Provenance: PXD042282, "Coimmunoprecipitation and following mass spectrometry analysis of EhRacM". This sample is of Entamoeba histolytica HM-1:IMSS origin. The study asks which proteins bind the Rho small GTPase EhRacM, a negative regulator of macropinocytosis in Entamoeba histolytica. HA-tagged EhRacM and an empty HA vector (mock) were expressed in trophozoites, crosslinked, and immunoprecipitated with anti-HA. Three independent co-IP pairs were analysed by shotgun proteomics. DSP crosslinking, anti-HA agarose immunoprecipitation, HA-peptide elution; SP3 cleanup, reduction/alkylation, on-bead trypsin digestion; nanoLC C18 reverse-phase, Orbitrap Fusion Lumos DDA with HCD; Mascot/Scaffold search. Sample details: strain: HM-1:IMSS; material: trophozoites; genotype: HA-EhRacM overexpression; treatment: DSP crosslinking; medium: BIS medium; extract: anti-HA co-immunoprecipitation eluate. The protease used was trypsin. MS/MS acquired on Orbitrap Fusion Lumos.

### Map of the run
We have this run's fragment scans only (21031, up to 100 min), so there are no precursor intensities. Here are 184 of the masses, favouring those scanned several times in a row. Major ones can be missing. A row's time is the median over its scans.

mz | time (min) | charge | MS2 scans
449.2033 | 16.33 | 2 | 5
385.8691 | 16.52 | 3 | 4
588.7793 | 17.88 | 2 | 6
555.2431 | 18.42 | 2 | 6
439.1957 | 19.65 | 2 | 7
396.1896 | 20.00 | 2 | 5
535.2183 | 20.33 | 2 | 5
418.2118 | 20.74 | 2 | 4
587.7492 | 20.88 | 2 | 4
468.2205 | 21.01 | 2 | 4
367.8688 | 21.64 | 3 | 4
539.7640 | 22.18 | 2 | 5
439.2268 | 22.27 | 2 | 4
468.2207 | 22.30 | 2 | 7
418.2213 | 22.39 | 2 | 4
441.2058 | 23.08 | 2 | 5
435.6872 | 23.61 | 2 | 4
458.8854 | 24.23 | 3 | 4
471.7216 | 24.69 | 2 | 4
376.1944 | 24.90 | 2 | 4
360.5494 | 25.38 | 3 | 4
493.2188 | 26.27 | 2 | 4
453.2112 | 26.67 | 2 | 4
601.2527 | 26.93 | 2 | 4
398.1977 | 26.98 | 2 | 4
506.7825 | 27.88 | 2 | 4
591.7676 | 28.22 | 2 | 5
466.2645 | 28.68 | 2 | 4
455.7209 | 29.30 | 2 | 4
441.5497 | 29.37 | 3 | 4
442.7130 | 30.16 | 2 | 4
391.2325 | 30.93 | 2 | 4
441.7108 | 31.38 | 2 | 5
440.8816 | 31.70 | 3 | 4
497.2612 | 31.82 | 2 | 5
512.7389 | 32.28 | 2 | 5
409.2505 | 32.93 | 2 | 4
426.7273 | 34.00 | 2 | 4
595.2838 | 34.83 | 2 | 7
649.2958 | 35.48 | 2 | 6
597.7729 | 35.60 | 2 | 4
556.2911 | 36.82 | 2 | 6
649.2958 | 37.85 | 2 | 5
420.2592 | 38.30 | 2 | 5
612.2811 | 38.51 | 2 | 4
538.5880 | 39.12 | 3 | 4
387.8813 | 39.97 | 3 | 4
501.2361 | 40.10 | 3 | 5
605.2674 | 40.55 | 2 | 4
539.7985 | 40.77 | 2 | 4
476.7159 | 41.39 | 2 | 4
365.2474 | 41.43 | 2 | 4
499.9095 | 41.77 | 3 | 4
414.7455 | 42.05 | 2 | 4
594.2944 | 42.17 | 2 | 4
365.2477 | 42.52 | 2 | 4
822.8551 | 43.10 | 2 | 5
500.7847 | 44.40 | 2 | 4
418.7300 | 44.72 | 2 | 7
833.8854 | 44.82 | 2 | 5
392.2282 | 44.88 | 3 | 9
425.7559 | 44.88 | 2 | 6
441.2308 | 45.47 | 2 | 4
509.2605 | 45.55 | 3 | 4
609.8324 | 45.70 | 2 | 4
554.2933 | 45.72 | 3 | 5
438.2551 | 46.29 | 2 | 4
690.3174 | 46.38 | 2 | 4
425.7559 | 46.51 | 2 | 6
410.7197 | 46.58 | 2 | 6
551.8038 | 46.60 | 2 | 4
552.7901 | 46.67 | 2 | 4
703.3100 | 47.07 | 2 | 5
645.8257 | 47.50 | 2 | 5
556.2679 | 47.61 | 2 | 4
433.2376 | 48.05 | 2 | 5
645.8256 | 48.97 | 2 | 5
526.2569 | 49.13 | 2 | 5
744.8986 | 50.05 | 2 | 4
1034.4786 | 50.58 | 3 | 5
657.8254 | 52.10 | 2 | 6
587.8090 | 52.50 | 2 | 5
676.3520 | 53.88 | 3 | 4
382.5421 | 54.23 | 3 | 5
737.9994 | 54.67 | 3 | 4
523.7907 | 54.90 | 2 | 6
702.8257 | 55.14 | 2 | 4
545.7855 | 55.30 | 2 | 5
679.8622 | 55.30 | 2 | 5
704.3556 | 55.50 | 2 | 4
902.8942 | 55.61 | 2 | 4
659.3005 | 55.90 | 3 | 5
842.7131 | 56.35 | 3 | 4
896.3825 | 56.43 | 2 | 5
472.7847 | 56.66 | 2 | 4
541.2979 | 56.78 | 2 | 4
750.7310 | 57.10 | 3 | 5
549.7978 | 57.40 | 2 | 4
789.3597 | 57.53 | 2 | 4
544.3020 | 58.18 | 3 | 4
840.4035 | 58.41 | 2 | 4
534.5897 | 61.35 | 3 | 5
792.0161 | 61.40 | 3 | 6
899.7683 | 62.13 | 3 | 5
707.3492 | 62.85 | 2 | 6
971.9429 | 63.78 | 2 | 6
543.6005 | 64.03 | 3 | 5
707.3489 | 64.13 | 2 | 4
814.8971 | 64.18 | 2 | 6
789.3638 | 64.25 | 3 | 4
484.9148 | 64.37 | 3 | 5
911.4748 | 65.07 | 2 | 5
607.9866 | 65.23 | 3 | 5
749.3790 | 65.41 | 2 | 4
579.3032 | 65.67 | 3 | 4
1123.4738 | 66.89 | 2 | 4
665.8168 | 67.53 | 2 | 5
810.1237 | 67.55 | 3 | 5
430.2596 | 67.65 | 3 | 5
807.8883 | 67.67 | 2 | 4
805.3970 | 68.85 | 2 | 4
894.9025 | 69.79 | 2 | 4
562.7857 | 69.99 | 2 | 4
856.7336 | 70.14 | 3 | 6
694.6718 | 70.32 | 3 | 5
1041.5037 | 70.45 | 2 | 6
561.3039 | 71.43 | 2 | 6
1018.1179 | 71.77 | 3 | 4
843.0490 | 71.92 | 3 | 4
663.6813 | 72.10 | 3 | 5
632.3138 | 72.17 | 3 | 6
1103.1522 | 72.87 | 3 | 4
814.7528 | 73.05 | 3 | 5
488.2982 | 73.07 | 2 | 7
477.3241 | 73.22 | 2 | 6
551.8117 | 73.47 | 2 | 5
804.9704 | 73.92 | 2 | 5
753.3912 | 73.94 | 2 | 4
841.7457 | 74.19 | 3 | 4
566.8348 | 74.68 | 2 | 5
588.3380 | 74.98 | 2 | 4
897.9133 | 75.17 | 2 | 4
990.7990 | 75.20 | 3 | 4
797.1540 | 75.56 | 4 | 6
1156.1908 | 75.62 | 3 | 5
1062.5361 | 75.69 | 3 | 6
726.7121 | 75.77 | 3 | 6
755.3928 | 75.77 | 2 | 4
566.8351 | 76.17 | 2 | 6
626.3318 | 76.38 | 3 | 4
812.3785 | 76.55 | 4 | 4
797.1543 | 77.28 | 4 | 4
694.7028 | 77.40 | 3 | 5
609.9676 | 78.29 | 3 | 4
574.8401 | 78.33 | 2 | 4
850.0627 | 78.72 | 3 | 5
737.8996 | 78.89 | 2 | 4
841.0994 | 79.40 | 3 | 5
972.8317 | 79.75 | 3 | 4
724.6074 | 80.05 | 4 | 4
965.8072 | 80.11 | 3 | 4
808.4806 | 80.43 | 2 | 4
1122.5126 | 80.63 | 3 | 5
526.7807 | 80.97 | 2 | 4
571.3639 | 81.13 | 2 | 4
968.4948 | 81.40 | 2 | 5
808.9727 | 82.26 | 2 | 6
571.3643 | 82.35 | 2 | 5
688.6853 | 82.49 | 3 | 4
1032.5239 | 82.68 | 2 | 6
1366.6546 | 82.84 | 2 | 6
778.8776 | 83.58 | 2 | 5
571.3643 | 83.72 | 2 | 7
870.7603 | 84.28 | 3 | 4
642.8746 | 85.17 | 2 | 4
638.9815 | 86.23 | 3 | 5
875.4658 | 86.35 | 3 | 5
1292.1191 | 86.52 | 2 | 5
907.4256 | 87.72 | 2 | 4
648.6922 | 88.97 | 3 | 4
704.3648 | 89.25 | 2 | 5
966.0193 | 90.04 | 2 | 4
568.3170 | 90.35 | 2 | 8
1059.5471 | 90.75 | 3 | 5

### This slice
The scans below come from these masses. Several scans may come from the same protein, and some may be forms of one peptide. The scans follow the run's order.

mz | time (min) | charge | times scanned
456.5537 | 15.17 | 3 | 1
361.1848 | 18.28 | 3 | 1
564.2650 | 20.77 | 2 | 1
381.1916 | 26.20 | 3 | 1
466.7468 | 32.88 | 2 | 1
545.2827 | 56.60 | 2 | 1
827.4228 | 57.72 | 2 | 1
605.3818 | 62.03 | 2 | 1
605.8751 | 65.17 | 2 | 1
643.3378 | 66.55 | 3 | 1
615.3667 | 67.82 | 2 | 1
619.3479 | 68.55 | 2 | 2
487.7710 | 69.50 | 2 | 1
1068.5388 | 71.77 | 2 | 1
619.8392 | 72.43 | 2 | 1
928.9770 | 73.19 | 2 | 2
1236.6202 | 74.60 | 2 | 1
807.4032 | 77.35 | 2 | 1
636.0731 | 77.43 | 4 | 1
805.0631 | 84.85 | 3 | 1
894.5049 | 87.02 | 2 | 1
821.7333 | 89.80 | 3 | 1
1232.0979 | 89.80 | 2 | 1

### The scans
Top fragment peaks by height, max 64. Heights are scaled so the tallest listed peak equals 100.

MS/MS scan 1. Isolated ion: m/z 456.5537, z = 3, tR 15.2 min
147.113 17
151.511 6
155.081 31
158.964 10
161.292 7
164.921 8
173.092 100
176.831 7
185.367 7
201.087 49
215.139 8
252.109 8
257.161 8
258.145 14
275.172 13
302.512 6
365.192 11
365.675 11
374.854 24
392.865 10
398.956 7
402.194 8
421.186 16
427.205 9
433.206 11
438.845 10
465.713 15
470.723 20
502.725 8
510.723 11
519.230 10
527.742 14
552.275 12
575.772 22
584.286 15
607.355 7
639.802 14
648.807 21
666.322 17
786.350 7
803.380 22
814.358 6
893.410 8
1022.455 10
First choice: AELNHHNNYQK
Probability: 0.99
Protein: Rubrerythrin, putative (EHI_134810, C4M030)
Fragment ions: a2 173.092, b2 201.087, y6 803.380, y9-NH3(2+) 575.772, y10(2+) 648.807, y7(2+) 470.723, y1 147.113, y5 666.322, b8(2+) 465.713, y9(2+) 584.286, y10-H2O(2+) 639.802, y2-NH3 258.145, y8(2+) 527.742, y2 275.172, y4 552.275, internal LNH 365.192, y8-NH3(2+) 519.230, internal NH 252.109, y2-H2O 257.161, y6(2+) 402.194, y6-NH3 786.350

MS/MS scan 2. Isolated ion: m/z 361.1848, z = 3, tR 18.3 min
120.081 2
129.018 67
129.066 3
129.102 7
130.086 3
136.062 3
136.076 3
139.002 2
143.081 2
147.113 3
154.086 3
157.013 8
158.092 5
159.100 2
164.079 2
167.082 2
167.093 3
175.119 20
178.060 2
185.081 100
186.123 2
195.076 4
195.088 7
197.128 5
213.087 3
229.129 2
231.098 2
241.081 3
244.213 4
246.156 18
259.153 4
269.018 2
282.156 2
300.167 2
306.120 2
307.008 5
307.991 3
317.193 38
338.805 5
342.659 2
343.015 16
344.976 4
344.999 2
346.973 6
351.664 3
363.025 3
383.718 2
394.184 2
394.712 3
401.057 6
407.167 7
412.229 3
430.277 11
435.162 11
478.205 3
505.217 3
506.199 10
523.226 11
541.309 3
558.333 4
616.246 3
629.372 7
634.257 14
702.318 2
First choice: EEGHAQIAAR
Probability: 0.99
Protein: Rubrerythrin, putative (EHI_134810, C4M030)
Fragment ions: y3 317.193, y1 175.119, y2 246.156, b6-H2O 634.257, b4-H2O 435.162, y4 430.277, b5-H2O 506.199, y6 629.372, y1-NH3 158.092, y5 558.333, b2-H2O 241.081, y8(2+) 412.229, y5-NH3 541.309, y7(2+) 383.718, internal GHAQ 394.184, y3-NH3 300.167, y2-NH3 229.129, y3(2+) 159.100, a2 231.098

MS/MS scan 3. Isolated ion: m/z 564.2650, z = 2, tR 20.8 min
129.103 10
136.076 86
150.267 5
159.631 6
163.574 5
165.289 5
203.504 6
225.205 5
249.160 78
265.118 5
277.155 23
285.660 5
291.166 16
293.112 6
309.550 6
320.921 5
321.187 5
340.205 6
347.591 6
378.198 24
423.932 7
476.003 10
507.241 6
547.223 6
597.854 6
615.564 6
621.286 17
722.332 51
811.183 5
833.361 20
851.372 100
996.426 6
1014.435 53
First choice: IYETNESGSK
Probability: 0.99
Protein: HEAT repeat domain containing protein (EHI_069480, C4LWN6)
Fragment ions: y8 851.372, imm Y 136.076, a2 249.160, y9 1014.435, y7 722.332, y4 378.198, b2 277.155, y8-H2O 833.361, b5 621.286, y3 291.166, y1-H2O 129.103, internal YE 293.112, b4 507.241, y9-H2O 996.426, internal YE-CO 265.118

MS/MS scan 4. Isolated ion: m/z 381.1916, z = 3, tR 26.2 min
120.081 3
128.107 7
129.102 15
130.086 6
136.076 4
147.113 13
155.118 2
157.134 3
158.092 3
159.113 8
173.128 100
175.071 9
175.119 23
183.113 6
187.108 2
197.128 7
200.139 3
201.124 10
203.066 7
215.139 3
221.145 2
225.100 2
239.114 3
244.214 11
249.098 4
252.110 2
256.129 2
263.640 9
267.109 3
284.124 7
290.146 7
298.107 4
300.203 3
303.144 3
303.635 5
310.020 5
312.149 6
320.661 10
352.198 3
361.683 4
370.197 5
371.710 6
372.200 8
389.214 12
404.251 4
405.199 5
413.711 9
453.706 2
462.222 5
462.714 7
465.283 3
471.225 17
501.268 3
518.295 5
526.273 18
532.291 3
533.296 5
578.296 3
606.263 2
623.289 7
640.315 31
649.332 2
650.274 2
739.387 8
First choice: SIDSVNHVDR
Probability: 0.99
Protein: HEAT repeat domain containing protein (EHI_069480, C4LWN6)
Fragment ions: a2 173.128, y5 640.315, y1 175.119, y4 526.273, y8(2+) 471.225, y3 389.214, y5(2+) 320.661, b2 201.124, y4(2+) 263.640, y7(2+) 413.711, internal DS-CO 175.071, y6 739.387, internal SV-CO 159.113, y2 290.146, internal DS 203.066, y5-NH3 623.289, y8-NH3(2+) 462.714, b2-H2O 183.113, y5-NH3(2+) 312.149, y8-H2O(2+) 462.222, y6(2+) 370.197, y7-NH3(2+) 405.199, y6-NH3(2+) 361.683, y1-NH3 158.092, internal SV 187.108, internal NH 252.110

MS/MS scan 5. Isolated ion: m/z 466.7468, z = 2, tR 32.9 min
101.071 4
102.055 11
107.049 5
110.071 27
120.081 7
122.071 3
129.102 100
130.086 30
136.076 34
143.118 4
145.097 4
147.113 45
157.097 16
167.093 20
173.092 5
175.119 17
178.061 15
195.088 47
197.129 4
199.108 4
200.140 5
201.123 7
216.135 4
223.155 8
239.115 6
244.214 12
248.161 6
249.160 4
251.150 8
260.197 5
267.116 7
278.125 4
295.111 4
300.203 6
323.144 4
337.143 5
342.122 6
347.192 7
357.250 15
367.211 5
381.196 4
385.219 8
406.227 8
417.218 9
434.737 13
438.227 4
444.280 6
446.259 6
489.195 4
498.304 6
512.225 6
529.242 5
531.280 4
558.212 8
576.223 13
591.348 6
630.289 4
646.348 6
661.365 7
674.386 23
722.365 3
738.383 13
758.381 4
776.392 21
First choice: GVDYLHTK
Probability: 0.99
Protein: HEAT repeat domain containing protein (EHI_069480, C4LWN6)
Fragment ions: a2 129.102, y1 147.113, imm Y 136.076, y1-NH3 130.086, imm H 110.071, y6 776.392, b2 157.097, internal LH-CO 223.155, y3 385.219, internal LH 251.150, y5 661.365, y4 498.304, y2 248.161, internal HT 239.115, internal DYLH 529.242, y3-H2O 367.211, y6-H2O 758.381
Probably co-isolated: GHM(ox)FSPLK (2+), giving b2 195.088, y2 260.197, b3 342.122, y3 357.250, y4 444.280, b4 489.195, b5 576.223, y5 591.348, y6 738.383

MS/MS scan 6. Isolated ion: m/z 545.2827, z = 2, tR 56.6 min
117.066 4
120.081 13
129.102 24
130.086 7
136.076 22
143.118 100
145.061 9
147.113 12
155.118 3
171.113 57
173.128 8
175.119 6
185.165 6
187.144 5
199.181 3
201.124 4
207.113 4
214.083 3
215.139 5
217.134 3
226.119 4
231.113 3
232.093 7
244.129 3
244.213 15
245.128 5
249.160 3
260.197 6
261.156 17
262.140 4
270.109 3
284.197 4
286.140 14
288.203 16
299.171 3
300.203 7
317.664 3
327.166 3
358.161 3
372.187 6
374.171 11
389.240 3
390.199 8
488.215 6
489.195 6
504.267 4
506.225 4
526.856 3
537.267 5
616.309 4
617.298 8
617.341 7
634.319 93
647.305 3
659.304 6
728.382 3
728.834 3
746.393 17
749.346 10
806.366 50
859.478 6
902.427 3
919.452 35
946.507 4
First choice: AVIGDPFENK
Probability: 0.99
Protein: HEAT repeat domain containing protein (EHI_069480, C4LWN6)
Fragment ions: a2 143.118, y5 634.319, b2 171.113, y7 806.366, y8 919.452, y1-H2O 129.102, y2 261.156, internal IGD 286.140, imm F 120.081, y1 147.113, internal PFE 374.171, y6 749.346, y3 390.199, y5-NH3 617.298, y1-NH3 130.086, y3-H2O 372.187, internal DPFE 489.195, internal PFEN 488.215, internal PF 245.128, y4 537.267, b3 284.197, y5-H2O 616.309, internal GDP 270.109, y2-NH3 244.129, y8-NH3 902.427, y5(2+) 317.664, internal PF-CO 217.134
Probably co-isolated: SGSLELDELK (2+), giving b2 145.061, b3 232.093, y2 260.197, y3 389.240, y4 504.267, y6 746.393, y7 859.478, y8 946.507

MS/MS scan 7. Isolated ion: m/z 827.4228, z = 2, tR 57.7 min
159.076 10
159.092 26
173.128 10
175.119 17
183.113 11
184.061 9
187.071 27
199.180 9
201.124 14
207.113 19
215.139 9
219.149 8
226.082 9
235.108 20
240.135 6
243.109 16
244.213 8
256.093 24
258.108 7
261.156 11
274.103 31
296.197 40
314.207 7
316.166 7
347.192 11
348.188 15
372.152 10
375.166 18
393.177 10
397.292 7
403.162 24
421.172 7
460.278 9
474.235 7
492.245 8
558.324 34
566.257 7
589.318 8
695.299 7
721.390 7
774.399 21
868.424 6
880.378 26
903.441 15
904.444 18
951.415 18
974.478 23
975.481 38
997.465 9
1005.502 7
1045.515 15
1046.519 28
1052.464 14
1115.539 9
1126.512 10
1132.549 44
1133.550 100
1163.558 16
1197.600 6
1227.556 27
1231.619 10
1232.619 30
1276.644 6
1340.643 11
First choice: VTIITEEM(ox)YPISNK
Probability: 0.99
Protein: HEAT repeat domain containing protein (EHI_069480, C4LWN6)
Fragment ions: b3-H2O 296.197, y5 558.324, y10 1227.556, y10-CH4SO 1163.558, y3 348.188, b2 201.124, y11 1340.643, y2 261.156, b2-H2O 183.113, a2 173.128, y9 1126.512, y8 997.465, y6 721.390, b3 314.207, y7 868.424, y11-CH4SO 1276.644

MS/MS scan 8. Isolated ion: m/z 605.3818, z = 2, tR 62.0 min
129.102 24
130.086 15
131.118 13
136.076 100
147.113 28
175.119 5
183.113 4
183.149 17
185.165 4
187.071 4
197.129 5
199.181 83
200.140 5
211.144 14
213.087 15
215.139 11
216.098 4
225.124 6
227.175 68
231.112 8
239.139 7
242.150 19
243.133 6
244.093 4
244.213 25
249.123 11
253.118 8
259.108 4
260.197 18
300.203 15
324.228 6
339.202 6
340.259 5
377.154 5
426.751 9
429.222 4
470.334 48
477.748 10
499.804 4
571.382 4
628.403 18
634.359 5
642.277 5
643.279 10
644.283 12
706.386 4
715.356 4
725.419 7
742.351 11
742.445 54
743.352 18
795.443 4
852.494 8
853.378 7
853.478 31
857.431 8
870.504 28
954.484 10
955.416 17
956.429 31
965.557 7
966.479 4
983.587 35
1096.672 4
First choice: LLLQNGTPIIK
Probability: 0.99
Protein: HEAT repeat domain containing protein (EHI_069480, C4LWN6)
Fragment ions: a2 199.181, b2 227.175, y7 742.445, y4 470.334, y9 983.587, y8-NH3 853.478, y1 147.113, y8 870.504, y1-H2O 129.102, internal LQ 242.150, y6 628.403, y2 260.197, internal PI-CO 183.149, y1-NH3 130.086, internal PI 211.144, y8-H2O(2+) 426.751, y8-H2O 852.494, y7-NH3 725.419, internal PII 324.228, b3 340.259, y10 1096.672, y5 571.382

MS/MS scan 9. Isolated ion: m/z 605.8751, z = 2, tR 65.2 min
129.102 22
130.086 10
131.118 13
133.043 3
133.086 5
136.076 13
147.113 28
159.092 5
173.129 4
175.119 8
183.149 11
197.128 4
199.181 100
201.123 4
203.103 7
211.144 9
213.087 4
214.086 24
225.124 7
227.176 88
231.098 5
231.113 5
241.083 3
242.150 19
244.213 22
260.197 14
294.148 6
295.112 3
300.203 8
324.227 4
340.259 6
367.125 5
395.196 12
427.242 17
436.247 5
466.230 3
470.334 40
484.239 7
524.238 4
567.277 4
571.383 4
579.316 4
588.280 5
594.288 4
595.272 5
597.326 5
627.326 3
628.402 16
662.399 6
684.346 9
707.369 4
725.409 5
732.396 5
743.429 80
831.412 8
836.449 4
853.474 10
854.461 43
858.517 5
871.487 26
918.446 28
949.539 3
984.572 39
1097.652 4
Against scan 8, this peptide measures about 0.99 Da heavier. The peaks in common include scan 8's b2, b3, y1, y2, y4, y5 and y6. Moved by the same mass: scan 8's y7 to 743.429, y8 to 871.487, y9 to 984.572, y10 to 1097.652.
First choice: LLLQN(deam)GTPIIK
Probability: 0.99
Protein: HEAT repeat domain containing protein (EHI_069480, C4LWN6)
Fragment ions: a2 199.181, b2 227.176, y7 743.429, y8-NH3 854.461, y4 470.334, y9 984.572, y1 147.113, y8 871.487, y1-H2O 129.102, internal LQ 242.150, y8-H2O(2+) 427.242, y6 628.402, y2 260.197, internal PI-CO 183.149, y1-NH3 130.086, y8-H2O 853.474, internal PI 211.144, b3 340.259, y8(2+) 436.247, internal PII 324.227, y5 571.383, y10 1097.652

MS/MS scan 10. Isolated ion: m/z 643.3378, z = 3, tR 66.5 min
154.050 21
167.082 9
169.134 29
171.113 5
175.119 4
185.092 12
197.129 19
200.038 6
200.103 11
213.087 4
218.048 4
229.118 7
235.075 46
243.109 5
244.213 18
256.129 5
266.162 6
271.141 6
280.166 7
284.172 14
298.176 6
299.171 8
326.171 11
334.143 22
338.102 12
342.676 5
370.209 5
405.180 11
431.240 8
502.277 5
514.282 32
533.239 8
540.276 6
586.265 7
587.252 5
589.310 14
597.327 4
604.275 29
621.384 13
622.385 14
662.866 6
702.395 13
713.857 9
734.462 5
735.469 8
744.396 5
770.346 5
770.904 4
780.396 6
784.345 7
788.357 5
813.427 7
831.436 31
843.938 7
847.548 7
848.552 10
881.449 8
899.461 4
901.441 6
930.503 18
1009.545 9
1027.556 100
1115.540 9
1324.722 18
First choice: SM(ox)VAQAPSIPVELSAFHK
Probability: 0.99
Protein: HEAT repeat domain containing protein (EHI_069480, C4LWN6)
Fragment ions: y9 1027.556, b2 235.075, y9(2+) 514.282, y7 831.436, internal PV-CO 169.134, b6 604.275, b3 334.143, internal PV 197.129, y12 1324.722, y8 930.503, y5 589.310, y2 284.172, y6 702.395, internal PS 185.092, b4 405.180, internal AQ 200.103, internal PVE 326.171, internal PS-H2O 167.082, y9-H2O 1009.545, internal VAQ 299.171, y3 431.240, b5 533.239, y7-H2O 813.427, b6-H2O 586.265, internal PSI-H2O 280.166, internal VE 229.118, y2-H2O 266.162, b6-CH4SO 540.276, internal AQA 271.141, y12(2+) 662.866, internal PSI 298.176, b9 901.441, internal APS 256.129, b8 788.357, internal VA 171.113, b6-NH3 587.252, b8-H2O 770.346, y4 502.277, internal VAQA 370.209, internal PVELSA 597.327

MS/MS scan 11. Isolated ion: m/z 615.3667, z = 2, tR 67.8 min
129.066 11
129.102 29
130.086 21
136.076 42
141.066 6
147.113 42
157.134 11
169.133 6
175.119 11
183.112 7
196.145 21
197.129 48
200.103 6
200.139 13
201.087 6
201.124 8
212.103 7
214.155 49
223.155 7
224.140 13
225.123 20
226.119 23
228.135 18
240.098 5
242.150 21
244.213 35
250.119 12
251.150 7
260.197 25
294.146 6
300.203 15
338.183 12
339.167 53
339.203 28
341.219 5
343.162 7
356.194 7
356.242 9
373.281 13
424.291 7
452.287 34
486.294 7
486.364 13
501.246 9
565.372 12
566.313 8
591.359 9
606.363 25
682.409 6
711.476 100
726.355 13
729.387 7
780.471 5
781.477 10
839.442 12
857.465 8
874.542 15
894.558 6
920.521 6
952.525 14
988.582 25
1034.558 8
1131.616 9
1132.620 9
First choice: QLNYPQLLIK
Probability: 0.99
Protein: HEAT repeat domain containing protein (EHI_069480, C4LWN6)
Fragment ions: y6 711.476, b3-NH3 339.167, a2 214.155, y1 147.113, imm Y 136.076, internal PQLL 452.287, y1-H2O 129.102, internal PQL 339.203, precursor-H2O(2+) 606.363, y2 260.197, y8 988.582, internal PQ 226.119, y1-NH3 130.086, b2 242.150, b2-NH3 225.123, internal LN 228.135, y7 874.542, b8-H2O 952.525, y3 373.281, internal LN-CO 200.139, b6-H2O 726.355, b2-H2O 224.140, y4 486.364, internal PQLLI 565.372, b7-H2O 839.442, b3-H2O 338.183, b4-H2O 501.246, y6(2+) 356.242, b3 356.194

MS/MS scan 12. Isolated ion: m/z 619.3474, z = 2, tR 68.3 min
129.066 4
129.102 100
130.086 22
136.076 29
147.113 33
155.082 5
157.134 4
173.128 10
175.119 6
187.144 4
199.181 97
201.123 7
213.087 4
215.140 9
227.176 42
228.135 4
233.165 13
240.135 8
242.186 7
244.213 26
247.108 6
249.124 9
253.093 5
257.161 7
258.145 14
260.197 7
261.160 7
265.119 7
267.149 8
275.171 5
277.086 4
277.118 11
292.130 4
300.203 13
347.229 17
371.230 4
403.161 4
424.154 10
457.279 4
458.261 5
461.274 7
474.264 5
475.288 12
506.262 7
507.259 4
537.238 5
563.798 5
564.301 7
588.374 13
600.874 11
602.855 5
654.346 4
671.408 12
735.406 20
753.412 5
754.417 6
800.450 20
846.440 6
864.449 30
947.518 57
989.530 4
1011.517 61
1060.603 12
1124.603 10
First choice: ILFEM(ox)IQSLK
Probability: 0.99
Protein: Rubrerythrin, putative (EHI_134810, C4M030)
Fragment ions: y1-H2O 129.102, a2 199.181, y8 1011.517, y8-CH4SO 947.518, b2 227.176, y1 147.113, y7 864.449, y1-NH3 130.086, y6 735.406, y7-CH4SO 800.450, y3 347.229, y5 588.374, internal LF-CO 233.165, y4 475.288, y6-CH4SO 671.408, y9-CH4SO 1060.603, internal FE 277.118, internal FEM(ox) 424.154, y9 1124.603, internal SL-CO 173.128, internal FE-CO 249.124, y8(2+) 506.262, y2 260.197, internal SL 201.123, y2-H2O 242.186, internal LF 261.160, y7-H2O 846.440, internal LFEM(ox) 537.238, y8-CH4SO(2+) 474.264, y4-NH3 458.261, internal EM(ox) 277.086, y4-H2O 457.279

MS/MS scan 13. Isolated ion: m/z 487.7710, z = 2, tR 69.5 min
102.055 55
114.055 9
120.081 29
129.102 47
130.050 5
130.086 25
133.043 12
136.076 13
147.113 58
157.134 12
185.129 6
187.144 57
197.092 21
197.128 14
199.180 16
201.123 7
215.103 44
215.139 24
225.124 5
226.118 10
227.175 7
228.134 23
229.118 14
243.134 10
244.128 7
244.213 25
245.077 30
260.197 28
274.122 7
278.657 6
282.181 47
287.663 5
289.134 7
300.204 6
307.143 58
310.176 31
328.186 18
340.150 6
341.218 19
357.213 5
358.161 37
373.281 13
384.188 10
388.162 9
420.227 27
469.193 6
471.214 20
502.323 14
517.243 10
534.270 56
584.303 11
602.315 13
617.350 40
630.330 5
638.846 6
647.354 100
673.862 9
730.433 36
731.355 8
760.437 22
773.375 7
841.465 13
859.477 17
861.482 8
First choice: (ac)-ATLINLC(cam)K
Probability: 0.99
Protein: Rubrerythrin, putative (EHI_134810, C4M030)
Fragment ions: y5 647.354, y2 307.143, y1 147.113, y4 534.270, y1-H2O 129.102, b2 215.103, b3-H2O 310.176, y3 420.227, y1-NH3 130.086, y6 760.437, b2-H2O 197.092, internal LIN 341.218, b3 328.186, imm C(cam) 133.043, y4-NH3 517.243, internal NLC(cam) 388.162, b1 114.055, y7 861.482, y2-H2O 289.134, y5-NH3 630.330
Probably co-isolated: DKSGTLELDELLK (3+), giving b2 244.128, y2 260.197, y3 373.281, y4 502.323, b6 602.315, y5 617.350, y6 730.433, b7 731.355, y7 859.477

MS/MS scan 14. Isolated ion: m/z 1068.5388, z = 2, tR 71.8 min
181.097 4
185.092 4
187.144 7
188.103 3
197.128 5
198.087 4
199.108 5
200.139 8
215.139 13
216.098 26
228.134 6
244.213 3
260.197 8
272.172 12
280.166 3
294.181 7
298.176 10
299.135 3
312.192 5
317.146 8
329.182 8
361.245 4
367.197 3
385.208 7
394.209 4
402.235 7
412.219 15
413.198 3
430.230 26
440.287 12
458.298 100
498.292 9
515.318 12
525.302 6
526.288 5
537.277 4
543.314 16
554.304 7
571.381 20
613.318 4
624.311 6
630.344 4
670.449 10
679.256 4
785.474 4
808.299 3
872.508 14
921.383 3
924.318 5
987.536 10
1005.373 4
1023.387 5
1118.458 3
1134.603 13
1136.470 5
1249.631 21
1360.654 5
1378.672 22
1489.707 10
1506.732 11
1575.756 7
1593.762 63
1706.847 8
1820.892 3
First choice: LTTNISQEDFDSDVLPTIK
Probability: 0.99
Protein: HEAT repeat domain containing protein (EHI_069480, C4LWN6)
Fragment ions: y4 458.298, y14 1593.762, internal TN 216.098, b4 430.230, y12 1378.672, y11 1249.631, y5 571.381, b5 543.314, b4-H2O 412.219, y8 872.508, b2 215.139, y10 1134.603, y4-H2O 440.287, a5 515.318, y13 1506.732, y6 670.449, b3-H2O 298.176, y9 987.536, y13-NH3 1489.707, internal TNI 329.182, internal NI-CO 200.139, y15 1706.847, y2 260.197, internal TTN 317.146, y14-H2O 1575.756, a4 402.235, internal LPT-H2O 294.181, a2 187.144, b5-H2O 525.302, internal NI 228.134, b2-H2O 197.128, b5-NH3 526.288, internal LPT 312.192, y12-H2O 1360.654, internal PT 199.108, internal TN-H2O 198.087, y3 361.245, internal PT-H2O 181.097, y7 785.474, b6-NH3 613.318, b6 630.344, y16 1820.892, internal TN-CO 188.103, internal TTN-H2O 299.135

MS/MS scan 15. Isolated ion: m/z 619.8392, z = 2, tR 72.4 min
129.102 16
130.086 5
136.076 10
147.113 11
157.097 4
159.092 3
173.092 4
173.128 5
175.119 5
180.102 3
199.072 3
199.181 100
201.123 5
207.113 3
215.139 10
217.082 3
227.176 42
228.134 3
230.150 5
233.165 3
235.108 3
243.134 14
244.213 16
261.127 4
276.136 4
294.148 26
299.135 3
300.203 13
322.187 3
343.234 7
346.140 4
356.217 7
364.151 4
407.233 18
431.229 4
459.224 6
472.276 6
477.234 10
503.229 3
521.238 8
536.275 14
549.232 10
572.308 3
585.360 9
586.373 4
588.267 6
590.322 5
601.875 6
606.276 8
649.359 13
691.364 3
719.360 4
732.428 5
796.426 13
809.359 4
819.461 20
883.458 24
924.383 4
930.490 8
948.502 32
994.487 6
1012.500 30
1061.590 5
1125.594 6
First choice: LLESFLEIM(ox)K
Probability: 0.99
Protein: HEAT repeat domain containing protein (EHI_069480, C4LWN6)
Fragment ions: a2 199.181, b2 227.176, y8-CH4SO 948.502, y8 1012.500, y2 294.148, y7 883.458, y7-CH4SO 819.461, y3 407.233, y1-H2O 129.102, y4 536.275, internal LE 243.134, y6 796.426, y5 649.359, y1 147.113, internal LE-CO 215.139, internal LESF 477.234, y5-CH4SO 585.360, b3 356.217, y3-CH4SO 343.234, y4-CH4SO 472.276, y8-H2O 994.487, y9 1125.594, y6-CH4SO 732.428, b5 590.322, y9-CH4SO 1061.590, y1-NH3 130.086, y2-CH4SO 230.150, internal ESF 364.151, internal IM(ox) 261.127, internal ESF-H2O 346.140, y2-H2O 276.136, internal ES 217.082, internal SF-CO 207.113, b5-H2O 572.308, internal SF 235.108, internal ES-H2O 199.072

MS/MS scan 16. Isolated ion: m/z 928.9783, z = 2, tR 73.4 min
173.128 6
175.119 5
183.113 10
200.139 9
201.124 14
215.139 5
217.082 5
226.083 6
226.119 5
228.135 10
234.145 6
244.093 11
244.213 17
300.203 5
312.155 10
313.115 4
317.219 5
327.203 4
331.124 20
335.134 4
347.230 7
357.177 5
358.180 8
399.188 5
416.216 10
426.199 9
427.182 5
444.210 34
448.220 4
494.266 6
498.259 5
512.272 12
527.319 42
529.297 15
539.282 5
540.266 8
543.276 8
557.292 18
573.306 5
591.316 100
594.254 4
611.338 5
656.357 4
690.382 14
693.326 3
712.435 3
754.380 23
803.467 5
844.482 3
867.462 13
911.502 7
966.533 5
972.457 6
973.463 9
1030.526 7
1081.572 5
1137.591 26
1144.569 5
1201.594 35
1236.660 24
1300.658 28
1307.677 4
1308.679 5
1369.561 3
First choice: LSENIVGNYLYPM(ox)LSK
Probability: 0.99
Protein: HEAT repeat domain containing protein (EHI_069480, C4LWN6)
Fragment ions: y5 591.316, y5-CH4SO 527.319, y10 1201.594, b4 444.210, y11 1300.658, y10-CH4SO 1137.591, y11-CH4SO 1236.660, y6 754.380, internal SEN 331.124, b5 557.292, a5 529.297, b2 201.124, y6-CH4SO 690.382, y7 867.462, internal EN 244.093, internal NI 228.135, b2-H2O 183.113, b3-H2O 312.155, a4 416.216, b4-H2O 426.199, internal NI-CO 200.139, b9-NH3 973.463, internal PM(ox)L 358.180, b5-NH3 540.266, y8 1030.526, y3 347.230, y4 494.266, a2 173.128, internal EN-H2O 226.083, y2 234.145, internal SE 217.082, y8-CH4SO 966.533, b5-H2O 539.282, internal ENI 357.177, y9 1144.569, b4-NH3 427.182, y5-H2O 573.306, y7-CH4SO 803.467, internal NIV 327.203, internal SEN-H2O 313.115, internal GNYL 448.220, internal GNY 335.134, b6 656.357

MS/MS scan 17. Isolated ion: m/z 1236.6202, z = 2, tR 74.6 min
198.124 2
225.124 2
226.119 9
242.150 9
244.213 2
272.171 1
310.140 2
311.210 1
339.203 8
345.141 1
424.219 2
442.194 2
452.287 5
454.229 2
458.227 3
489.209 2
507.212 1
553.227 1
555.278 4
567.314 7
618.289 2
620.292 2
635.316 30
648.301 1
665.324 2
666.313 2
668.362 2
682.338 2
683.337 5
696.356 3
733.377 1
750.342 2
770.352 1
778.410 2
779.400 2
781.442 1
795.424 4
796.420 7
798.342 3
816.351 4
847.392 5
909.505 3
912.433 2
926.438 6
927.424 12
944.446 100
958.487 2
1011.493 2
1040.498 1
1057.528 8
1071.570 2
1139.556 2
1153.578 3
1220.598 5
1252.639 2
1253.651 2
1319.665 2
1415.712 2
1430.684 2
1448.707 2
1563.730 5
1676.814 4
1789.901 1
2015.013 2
First choice: IQTDPQILDEVYLPPDPNNYK
Probability: 0.99
Protein: HEAT repeat domain containing protein (EHI_069480, C4LWN6)
Fragment ions: y8 944.446, y5 635.316, y8-NH3 927.424, internal PQ 226.119, b2 242.150, y9 1057.528, internal PQI 339.203, b7 796.420, internal PQILD 567.314, y8-H2O 926.438, y7 847.392, b6 683.337, internal PQIL 452.287, y10 1220.598, y13 1563.730, y14 1676.814, b5 555.278, b8 909.505, b4 458.227, b10 1153.578, internal PQILDE 696.356, b6-NH3 666.313, y6 750.342, b12 1415.712, internal QTDP 442.194, b6-H2O 665.324, b7-NH3 779.400, internal PPD 310.140, y12 1448.707, internal DPQI 454.229, y5-NH3 618.289, b11 iso1 1253.651, y11 1319.665, b11 1252.639, y17 2015.013, y3 424.219, b2-NH3 225.124, b7-H2O 778.410, internal PQ-CO 198.124, internal PNNY 489.209, y12-H2O 1430.684, internal DEVY 507.212, internal QTD 345.141, y15 1789.901, y9-NH3 1040.498

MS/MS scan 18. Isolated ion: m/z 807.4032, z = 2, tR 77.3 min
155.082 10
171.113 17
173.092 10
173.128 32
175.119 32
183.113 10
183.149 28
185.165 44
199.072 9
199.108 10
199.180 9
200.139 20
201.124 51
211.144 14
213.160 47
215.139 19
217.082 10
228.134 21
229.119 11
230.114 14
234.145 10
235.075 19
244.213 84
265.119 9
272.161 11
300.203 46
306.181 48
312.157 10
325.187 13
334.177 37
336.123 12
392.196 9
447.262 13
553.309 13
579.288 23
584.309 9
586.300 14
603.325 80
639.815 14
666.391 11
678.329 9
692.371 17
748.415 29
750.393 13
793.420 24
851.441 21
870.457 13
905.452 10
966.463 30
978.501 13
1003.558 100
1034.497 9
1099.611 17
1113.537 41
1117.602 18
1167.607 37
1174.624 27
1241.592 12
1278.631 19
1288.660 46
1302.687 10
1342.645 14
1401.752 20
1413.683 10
First choice: SLATQFDTFPPSFR
Probability: 0.99
Protein: HEAT repeat domain containing protein (EHI_069480, C4LWN6)
Fragment ions: y5 603.325, b2 201.124, y9 1113.537, y1 175.119, a2 173.128, y8 966.463, y7 851.441, y11 1342.645, y5-NH3 586.300, y6 750.393, y10 1241.592, b3 272.161, y12 1413.683, b2-H2O 183.113, y3-NH3 392.196

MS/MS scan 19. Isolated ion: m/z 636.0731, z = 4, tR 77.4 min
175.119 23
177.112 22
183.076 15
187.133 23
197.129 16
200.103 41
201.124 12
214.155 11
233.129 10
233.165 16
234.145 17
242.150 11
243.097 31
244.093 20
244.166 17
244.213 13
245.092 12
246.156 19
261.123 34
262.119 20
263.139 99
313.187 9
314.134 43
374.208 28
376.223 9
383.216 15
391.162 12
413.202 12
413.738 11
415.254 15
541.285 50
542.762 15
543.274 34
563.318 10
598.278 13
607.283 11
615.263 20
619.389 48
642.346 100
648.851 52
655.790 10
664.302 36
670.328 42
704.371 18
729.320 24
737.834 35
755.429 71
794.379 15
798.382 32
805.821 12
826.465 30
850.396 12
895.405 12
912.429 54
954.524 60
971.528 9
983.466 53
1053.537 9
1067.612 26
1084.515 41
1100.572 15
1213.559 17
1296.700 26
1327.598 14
First choice: KEGLDVIAQLFNETANQEGTHAR
Probability: 0.99
Protein: Rubrerythrin, putative (EHI_134810, C4M030)
Fragment ions: b6 642.346, b5-H2O(2+) 263.139, b7 755.429, b9 954.524, y8 912.429, y9 983.466, y5 541.285, y6 670.328, internal AQ 200.103, y10 1084.515, y12(2+) 664.302, y13(2+) 737.834, b5 543.274, y7 798.382, b8 826.465, b10 1067.612, y13-NH3(2+) 729.320, y1 175.119, internal FN 262.119, internal NE 244.093, y2 246.156, y11 1213.559, y10(2+) 542.762, y3 383.216, y14(2+) 794.379, y12 1327.598, y11-H2O(2+) 598.278, internal FNE 391.162, y8-NH3 895.405, y11(2+) 607.283, internal QL-CO 214.155, internal QL 242.150, b8(2+) 413.738, y12-NH3(2+) 655.790, internal IAQ 313.187

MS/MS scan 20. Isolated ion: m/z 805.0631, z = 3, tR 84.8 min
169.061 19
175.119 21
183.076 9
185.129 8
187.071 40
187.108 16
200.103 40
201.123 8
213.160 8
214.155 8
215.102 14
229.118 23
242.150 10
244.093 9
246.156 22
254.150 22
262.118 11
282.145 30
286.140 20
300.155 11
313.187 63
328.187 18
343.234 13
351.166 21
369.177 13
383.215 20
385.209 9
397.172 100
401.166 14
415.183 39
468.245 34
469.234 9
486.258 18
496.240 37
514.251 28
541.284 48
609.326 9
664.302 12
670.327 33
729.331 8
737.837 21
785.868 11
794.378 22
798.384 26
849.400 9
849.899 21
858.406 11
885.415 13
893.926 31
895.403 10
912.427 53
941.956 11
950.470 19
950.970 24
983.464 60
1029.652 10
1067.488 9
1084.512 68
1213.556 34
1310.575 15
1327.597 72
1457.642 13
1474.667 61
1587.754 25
Against scan 19, this peptide measures about 128.10 Da lighter. The peaks in common include scan 19's y8, y9, y10, y11, y12, y12(2+), y13(2+) and y14(2+). Moved by the same mass: that scan's b5 to 415.183 (b4 here), b6 to 514.251 (b5 here).
First choice: EGLDVIAQLFNETANQEGTHAR
Probability: 0.99
Protein: Rubrerythrin, putative (EHI_134810, C4M030)
Fragment ions: b4-H2O 397.172, y12 1327.597, y10 1084.512, internal IAQ 313.187, y13 1474.667, y9 983.464, y8 912.427, y5 541.284, internal AQ 200.103, b2 187.071, b4 415.183, b5-H2O 496.240, y11 1213.556, y6 670.327, y16(2+) 893.926, b3-H2O 282.145, b5 514.251, y7 798.384, y14 1587.754, y17(2+) iso1 950.970, internal LD 229.118, y2 246.156, y14(2+) 794.378, y13(2+) 737.837, y15-NH3(2+) 849.899, y1 175.119, internal GLD 286.140, y3 383.215, b2-H2O 169.061, y17(2+) 950.470, a5 486.258, internal LDV 328.187, internal DV-CO 187.108, y12-NH3 1310.575, internal DV 215.102, y13-NH3 1457.642, y16-NH3(2+) 885.415, y12(2+) 664.302, y17-NH3(2+) 941.956, y14-NH3(2+) 785.868, y15(2+) 858.406, internal FN 262.118, b3 300.155, internal QL 242.150, y8-NH3 895.403, internal NE 244.093, b6-H2O 609.326, internal GLDV 385.209, y10-NH3 1067.488, y15-H2O(2+) 849.400, internal VI 213.160, internal IA 185.129, internal LD-CO 201.123, internal QL-CO 214.155

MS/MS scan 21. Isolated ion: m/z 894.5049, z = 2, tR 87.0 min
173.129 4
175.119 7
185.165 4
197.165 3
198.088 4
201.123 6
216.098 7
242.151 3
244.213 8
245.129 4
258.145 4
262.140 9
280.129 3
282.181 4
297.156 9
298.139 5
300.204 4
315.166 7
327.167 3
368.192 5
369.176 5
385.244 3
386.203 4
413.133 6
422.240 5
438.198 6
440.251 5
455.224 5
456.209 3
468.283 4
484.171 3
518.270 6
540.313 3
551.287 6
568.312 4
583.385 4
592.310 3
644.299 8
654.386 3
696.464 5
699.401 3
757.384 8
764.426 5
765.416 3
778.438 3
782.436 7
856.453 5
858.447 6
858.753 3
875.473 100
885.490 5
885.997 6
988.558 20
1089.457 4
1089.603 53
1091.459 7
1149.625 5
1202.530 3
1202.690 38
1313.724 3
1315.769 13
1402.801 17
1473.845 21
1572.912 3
First choice: QSVASLLTIPFITQNR
Probability: 0.99
Protein: HEAT repeat domain containing protein (EHI_069480, C4LWN6)
Fragment ions: y7 875.473, y9 1089.603, y10 1202.690, y13 1473.845, y8 988.558, y12 1402.801, y11 1315.769, b3-H2O 297.156, b3 315.166, y1 175.119, b2 216.098, b8-H2O 782.436, precursor-NH3(2+) 885.997, internal SL 201.123, y7-NH3 858.447, y4 518.270, b4-H2O 368.192, b3-NH3 298.139, b4-NH3 369.176, precursor-H2O(2+) 885.490, b5-H2O 455.224, internal SL-CO 173.129, b2-H2O 198.088, b6-H2O 568.312, internal PF 245.129, b4 386.203, internal SVA 258.145, y14 1572.912, y14-NH3(2+) 778.438, b5-NH3 456.209, b7 699.401, internal ASLL 385.244

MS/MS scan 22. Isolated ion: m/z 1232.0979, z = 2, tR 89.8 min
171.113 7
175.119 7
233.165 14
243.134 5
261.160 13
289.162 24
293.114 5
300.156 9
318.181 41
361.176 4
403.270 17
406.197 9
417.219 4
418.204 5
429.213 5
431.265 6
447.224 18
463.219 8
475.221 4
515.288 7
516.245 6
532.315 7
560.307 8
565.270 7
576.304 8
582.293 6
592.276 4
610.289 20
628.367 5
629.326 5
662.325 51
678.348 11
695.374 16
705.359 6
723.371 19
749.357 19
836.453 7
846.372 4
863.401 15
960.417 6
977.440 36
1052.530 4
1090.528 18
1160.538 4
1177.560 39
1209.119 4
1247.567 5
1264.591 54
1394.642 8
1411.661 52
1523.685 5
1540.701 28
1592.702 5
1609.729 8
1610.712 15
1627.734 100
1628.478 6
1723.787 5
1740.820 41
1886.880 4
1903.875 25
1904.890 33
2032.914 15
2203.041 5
First choice: IFGLEYLSEFSSLNNSPFENR
Probability: 0.99
Protein: HEAT repeat domain containing protein (EHI_069480, C4LWN6)
Fragment ions: y14 1627.734, y11 1264.591, y12 1411.661, y5 662.325, b3 318.181, y15 1740.820, y10 1177.560, y8 977.440, y16 iso1 1904.890, y13 1540.701, y16 1903.875, y2 289.162, y6 749.357, b6 723.371, internal FGLE 447.224, y9 1090.528, a4 403.270, a6 695.374, y17 2032.914, y14-NH3 1610.712, y7 863.401, a2 233.165, b2 261.160, internal LEY 406.197, internal GLE 300.156, b5 560.307, y14-H2O 1609.729, internal GLEY 463.219, y12-NH3 1394.642, b7 836.453, y4 565.270, y1 175.119, internal GL 171.113, a5 532.315, b6-H2O 705.359, b4 431.265, y8-NH3 960.417, y19 2203.041, y15-NH3 1723.787, internal EY 293.114, y11-NH3 1247.567, y13-NH3 1523.685, internal LE 243.134, y3 418.204, b9 1052.530, y10-NH3 1160.538, y7-NH3 846.372

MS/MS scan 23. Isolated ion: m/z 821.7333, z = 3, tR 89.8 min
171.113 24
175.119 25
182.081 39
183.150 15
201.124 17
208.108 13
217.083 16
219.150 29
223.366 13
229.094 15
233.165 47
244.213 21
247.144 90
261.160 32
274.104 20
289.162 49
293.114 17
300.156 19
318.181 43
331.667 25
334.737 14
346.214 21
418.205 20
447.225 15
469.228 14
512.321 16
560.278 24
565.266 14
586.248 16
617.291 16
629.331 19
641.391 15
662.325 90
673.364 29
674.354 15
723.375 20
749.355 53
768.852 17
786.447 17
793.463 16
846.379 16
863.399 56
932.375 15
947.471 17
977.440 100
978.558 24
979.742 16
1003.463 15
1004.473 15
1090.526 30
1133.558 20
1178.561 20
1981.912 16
Same neutral mass as scan 22, at another charge and at about the same time. The peaks in common include that scan's y1, y2, y3, y5, y6, y7, y8 and y9.
First choice: IFGLEYLSEFSSLNNSPFENR
Probability: 0.99
Protein: HEAT repeat domain containing protein (EHI_069480, C4LWN6)
Fragment ions: y8 977.440, y5 662.325, y7 863.399, y6 749.355, y2 289.162, a2 233.165, b3 318.181, b2 261.160, y9 1090.526, y5(2+) 331.667, y1 175.119, internal GL 171.113, y3 418.205, b6 723.375, internal GLE 300.156, internal LS 201.124, internal EY 293.114, y7-NH3 846.379, internal SE 217.083, internal FGLE 447.225, internal NN 229.094

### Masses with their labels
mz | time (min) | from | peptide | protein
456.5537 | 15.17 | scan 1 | AELNHHNNYQK | Rubrerythrin, putative (C4M030)
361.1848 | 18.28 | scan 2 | EEGHAQIAAR | Rubrerythrin, putative (C4M030)
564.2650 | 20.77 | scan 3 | IYETNESGSK | HEAT repeat domain containing protein (C4LWN6)
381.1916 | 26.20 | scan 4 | SIDSVNHVDR | HEAT repeat domain containing protein (C4LWN6)
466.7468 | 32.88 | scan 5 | GVDYLHTK | HEAT repeat domain containing protein (C4LWN6)
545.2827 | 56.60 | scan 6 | AVIGDPFENK | HEAT repeat domain containing protein (C4LWN6)
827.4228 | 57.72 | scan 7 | VTIITEEM(ox)YPISNK | HEAT repeat domain containing protein (C4LWN6)
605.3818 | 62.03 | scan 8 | LLLQNGTPIIK | HEAT repeat domain containing protein (C4LWN6)
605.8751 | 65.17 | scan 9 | LLLQN(deam)GTPIIK | HEAT repeat domain containing protein (C4LWN6)
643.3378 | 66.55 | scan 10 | SM(ox)VAQAPSIPVELSAFHK | HEAT repeat domain containing protein (C4LWN6)
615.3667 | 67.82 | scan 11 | QLNYPQLLIK | HEAT repeat domain containing protein (C4LWN6)
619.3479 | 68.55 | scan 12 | ILFEM(ox)IQSLK | Rubrerythrin, putative (C4M030)
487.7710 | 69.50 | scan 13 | (ac)-ATLINLC(cam)K | Rubrerythrin, putative (C4M030)
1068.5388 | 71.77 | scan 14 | LTTNISQEDFDSDVLPTIK | HEAT repeat domain containing protein (C4LWN6)
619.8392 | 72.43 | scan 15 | LLESFLEIM(ox)K | HEAT repeat domain containing protein (C4LWN6)
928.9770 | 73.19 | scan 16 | LSENIVGNYLYPM(ox)LSK | HEAT repeat domain containing protein (C4LWN6)
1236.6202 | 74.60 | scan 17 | IQTDPQILDEVYLPPDPNNYK | HEAT repeat domain containing protein (C4LWN6)
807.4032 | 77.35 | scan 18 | SLATQFDTFPPSFR | HEAT repeat domain containing protein (C4LWN6)
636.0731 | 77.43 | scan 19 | KEGLDVIAQLFNETANQEGTHAR | Rubrerythrin, putative (C4M030)
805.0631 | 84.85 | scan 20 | EGLDVIAQLFNETANQEGTHAR | Rubrerythrin, putative (C4M030)
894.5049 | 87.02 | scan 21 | QSVASLLTIPFITQNR | HEAT repeat domain containing protein (C4LWN6)
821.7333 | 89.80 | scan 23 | IFGLEYLSEFSSLNNSPFENR | HEAT repeat domain containing protein (C4LWN6)
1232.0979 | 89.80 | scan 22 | IFGLEYLSEFSSLNNSPFENR | HEAT repeat domain containing protein (C4LWN6)

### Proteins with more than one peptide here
- Scans 1, 2, 12, 13, 19 and 20: 6 peptides of Rubrerythrin, putative (EHI_134810, C4M030). These scans cover residues 2-9, 30-62, 110-119 and 126-136 of its 189 residues.
- Scans 3, 4, 5, 6, 7, 8, 9, 10, 11, 14, 15, 16, 17, 18, 21, 22 and 23: 15 peptides of HEAT repeat domain containing protein (EHI_069480, C4LWN6). These scans cover residues 17-26, 68-77, 90-113, 134-141, 163-204, 231-274, 299-312, 316-325, 341-370 and 384-399 of its 707 residues.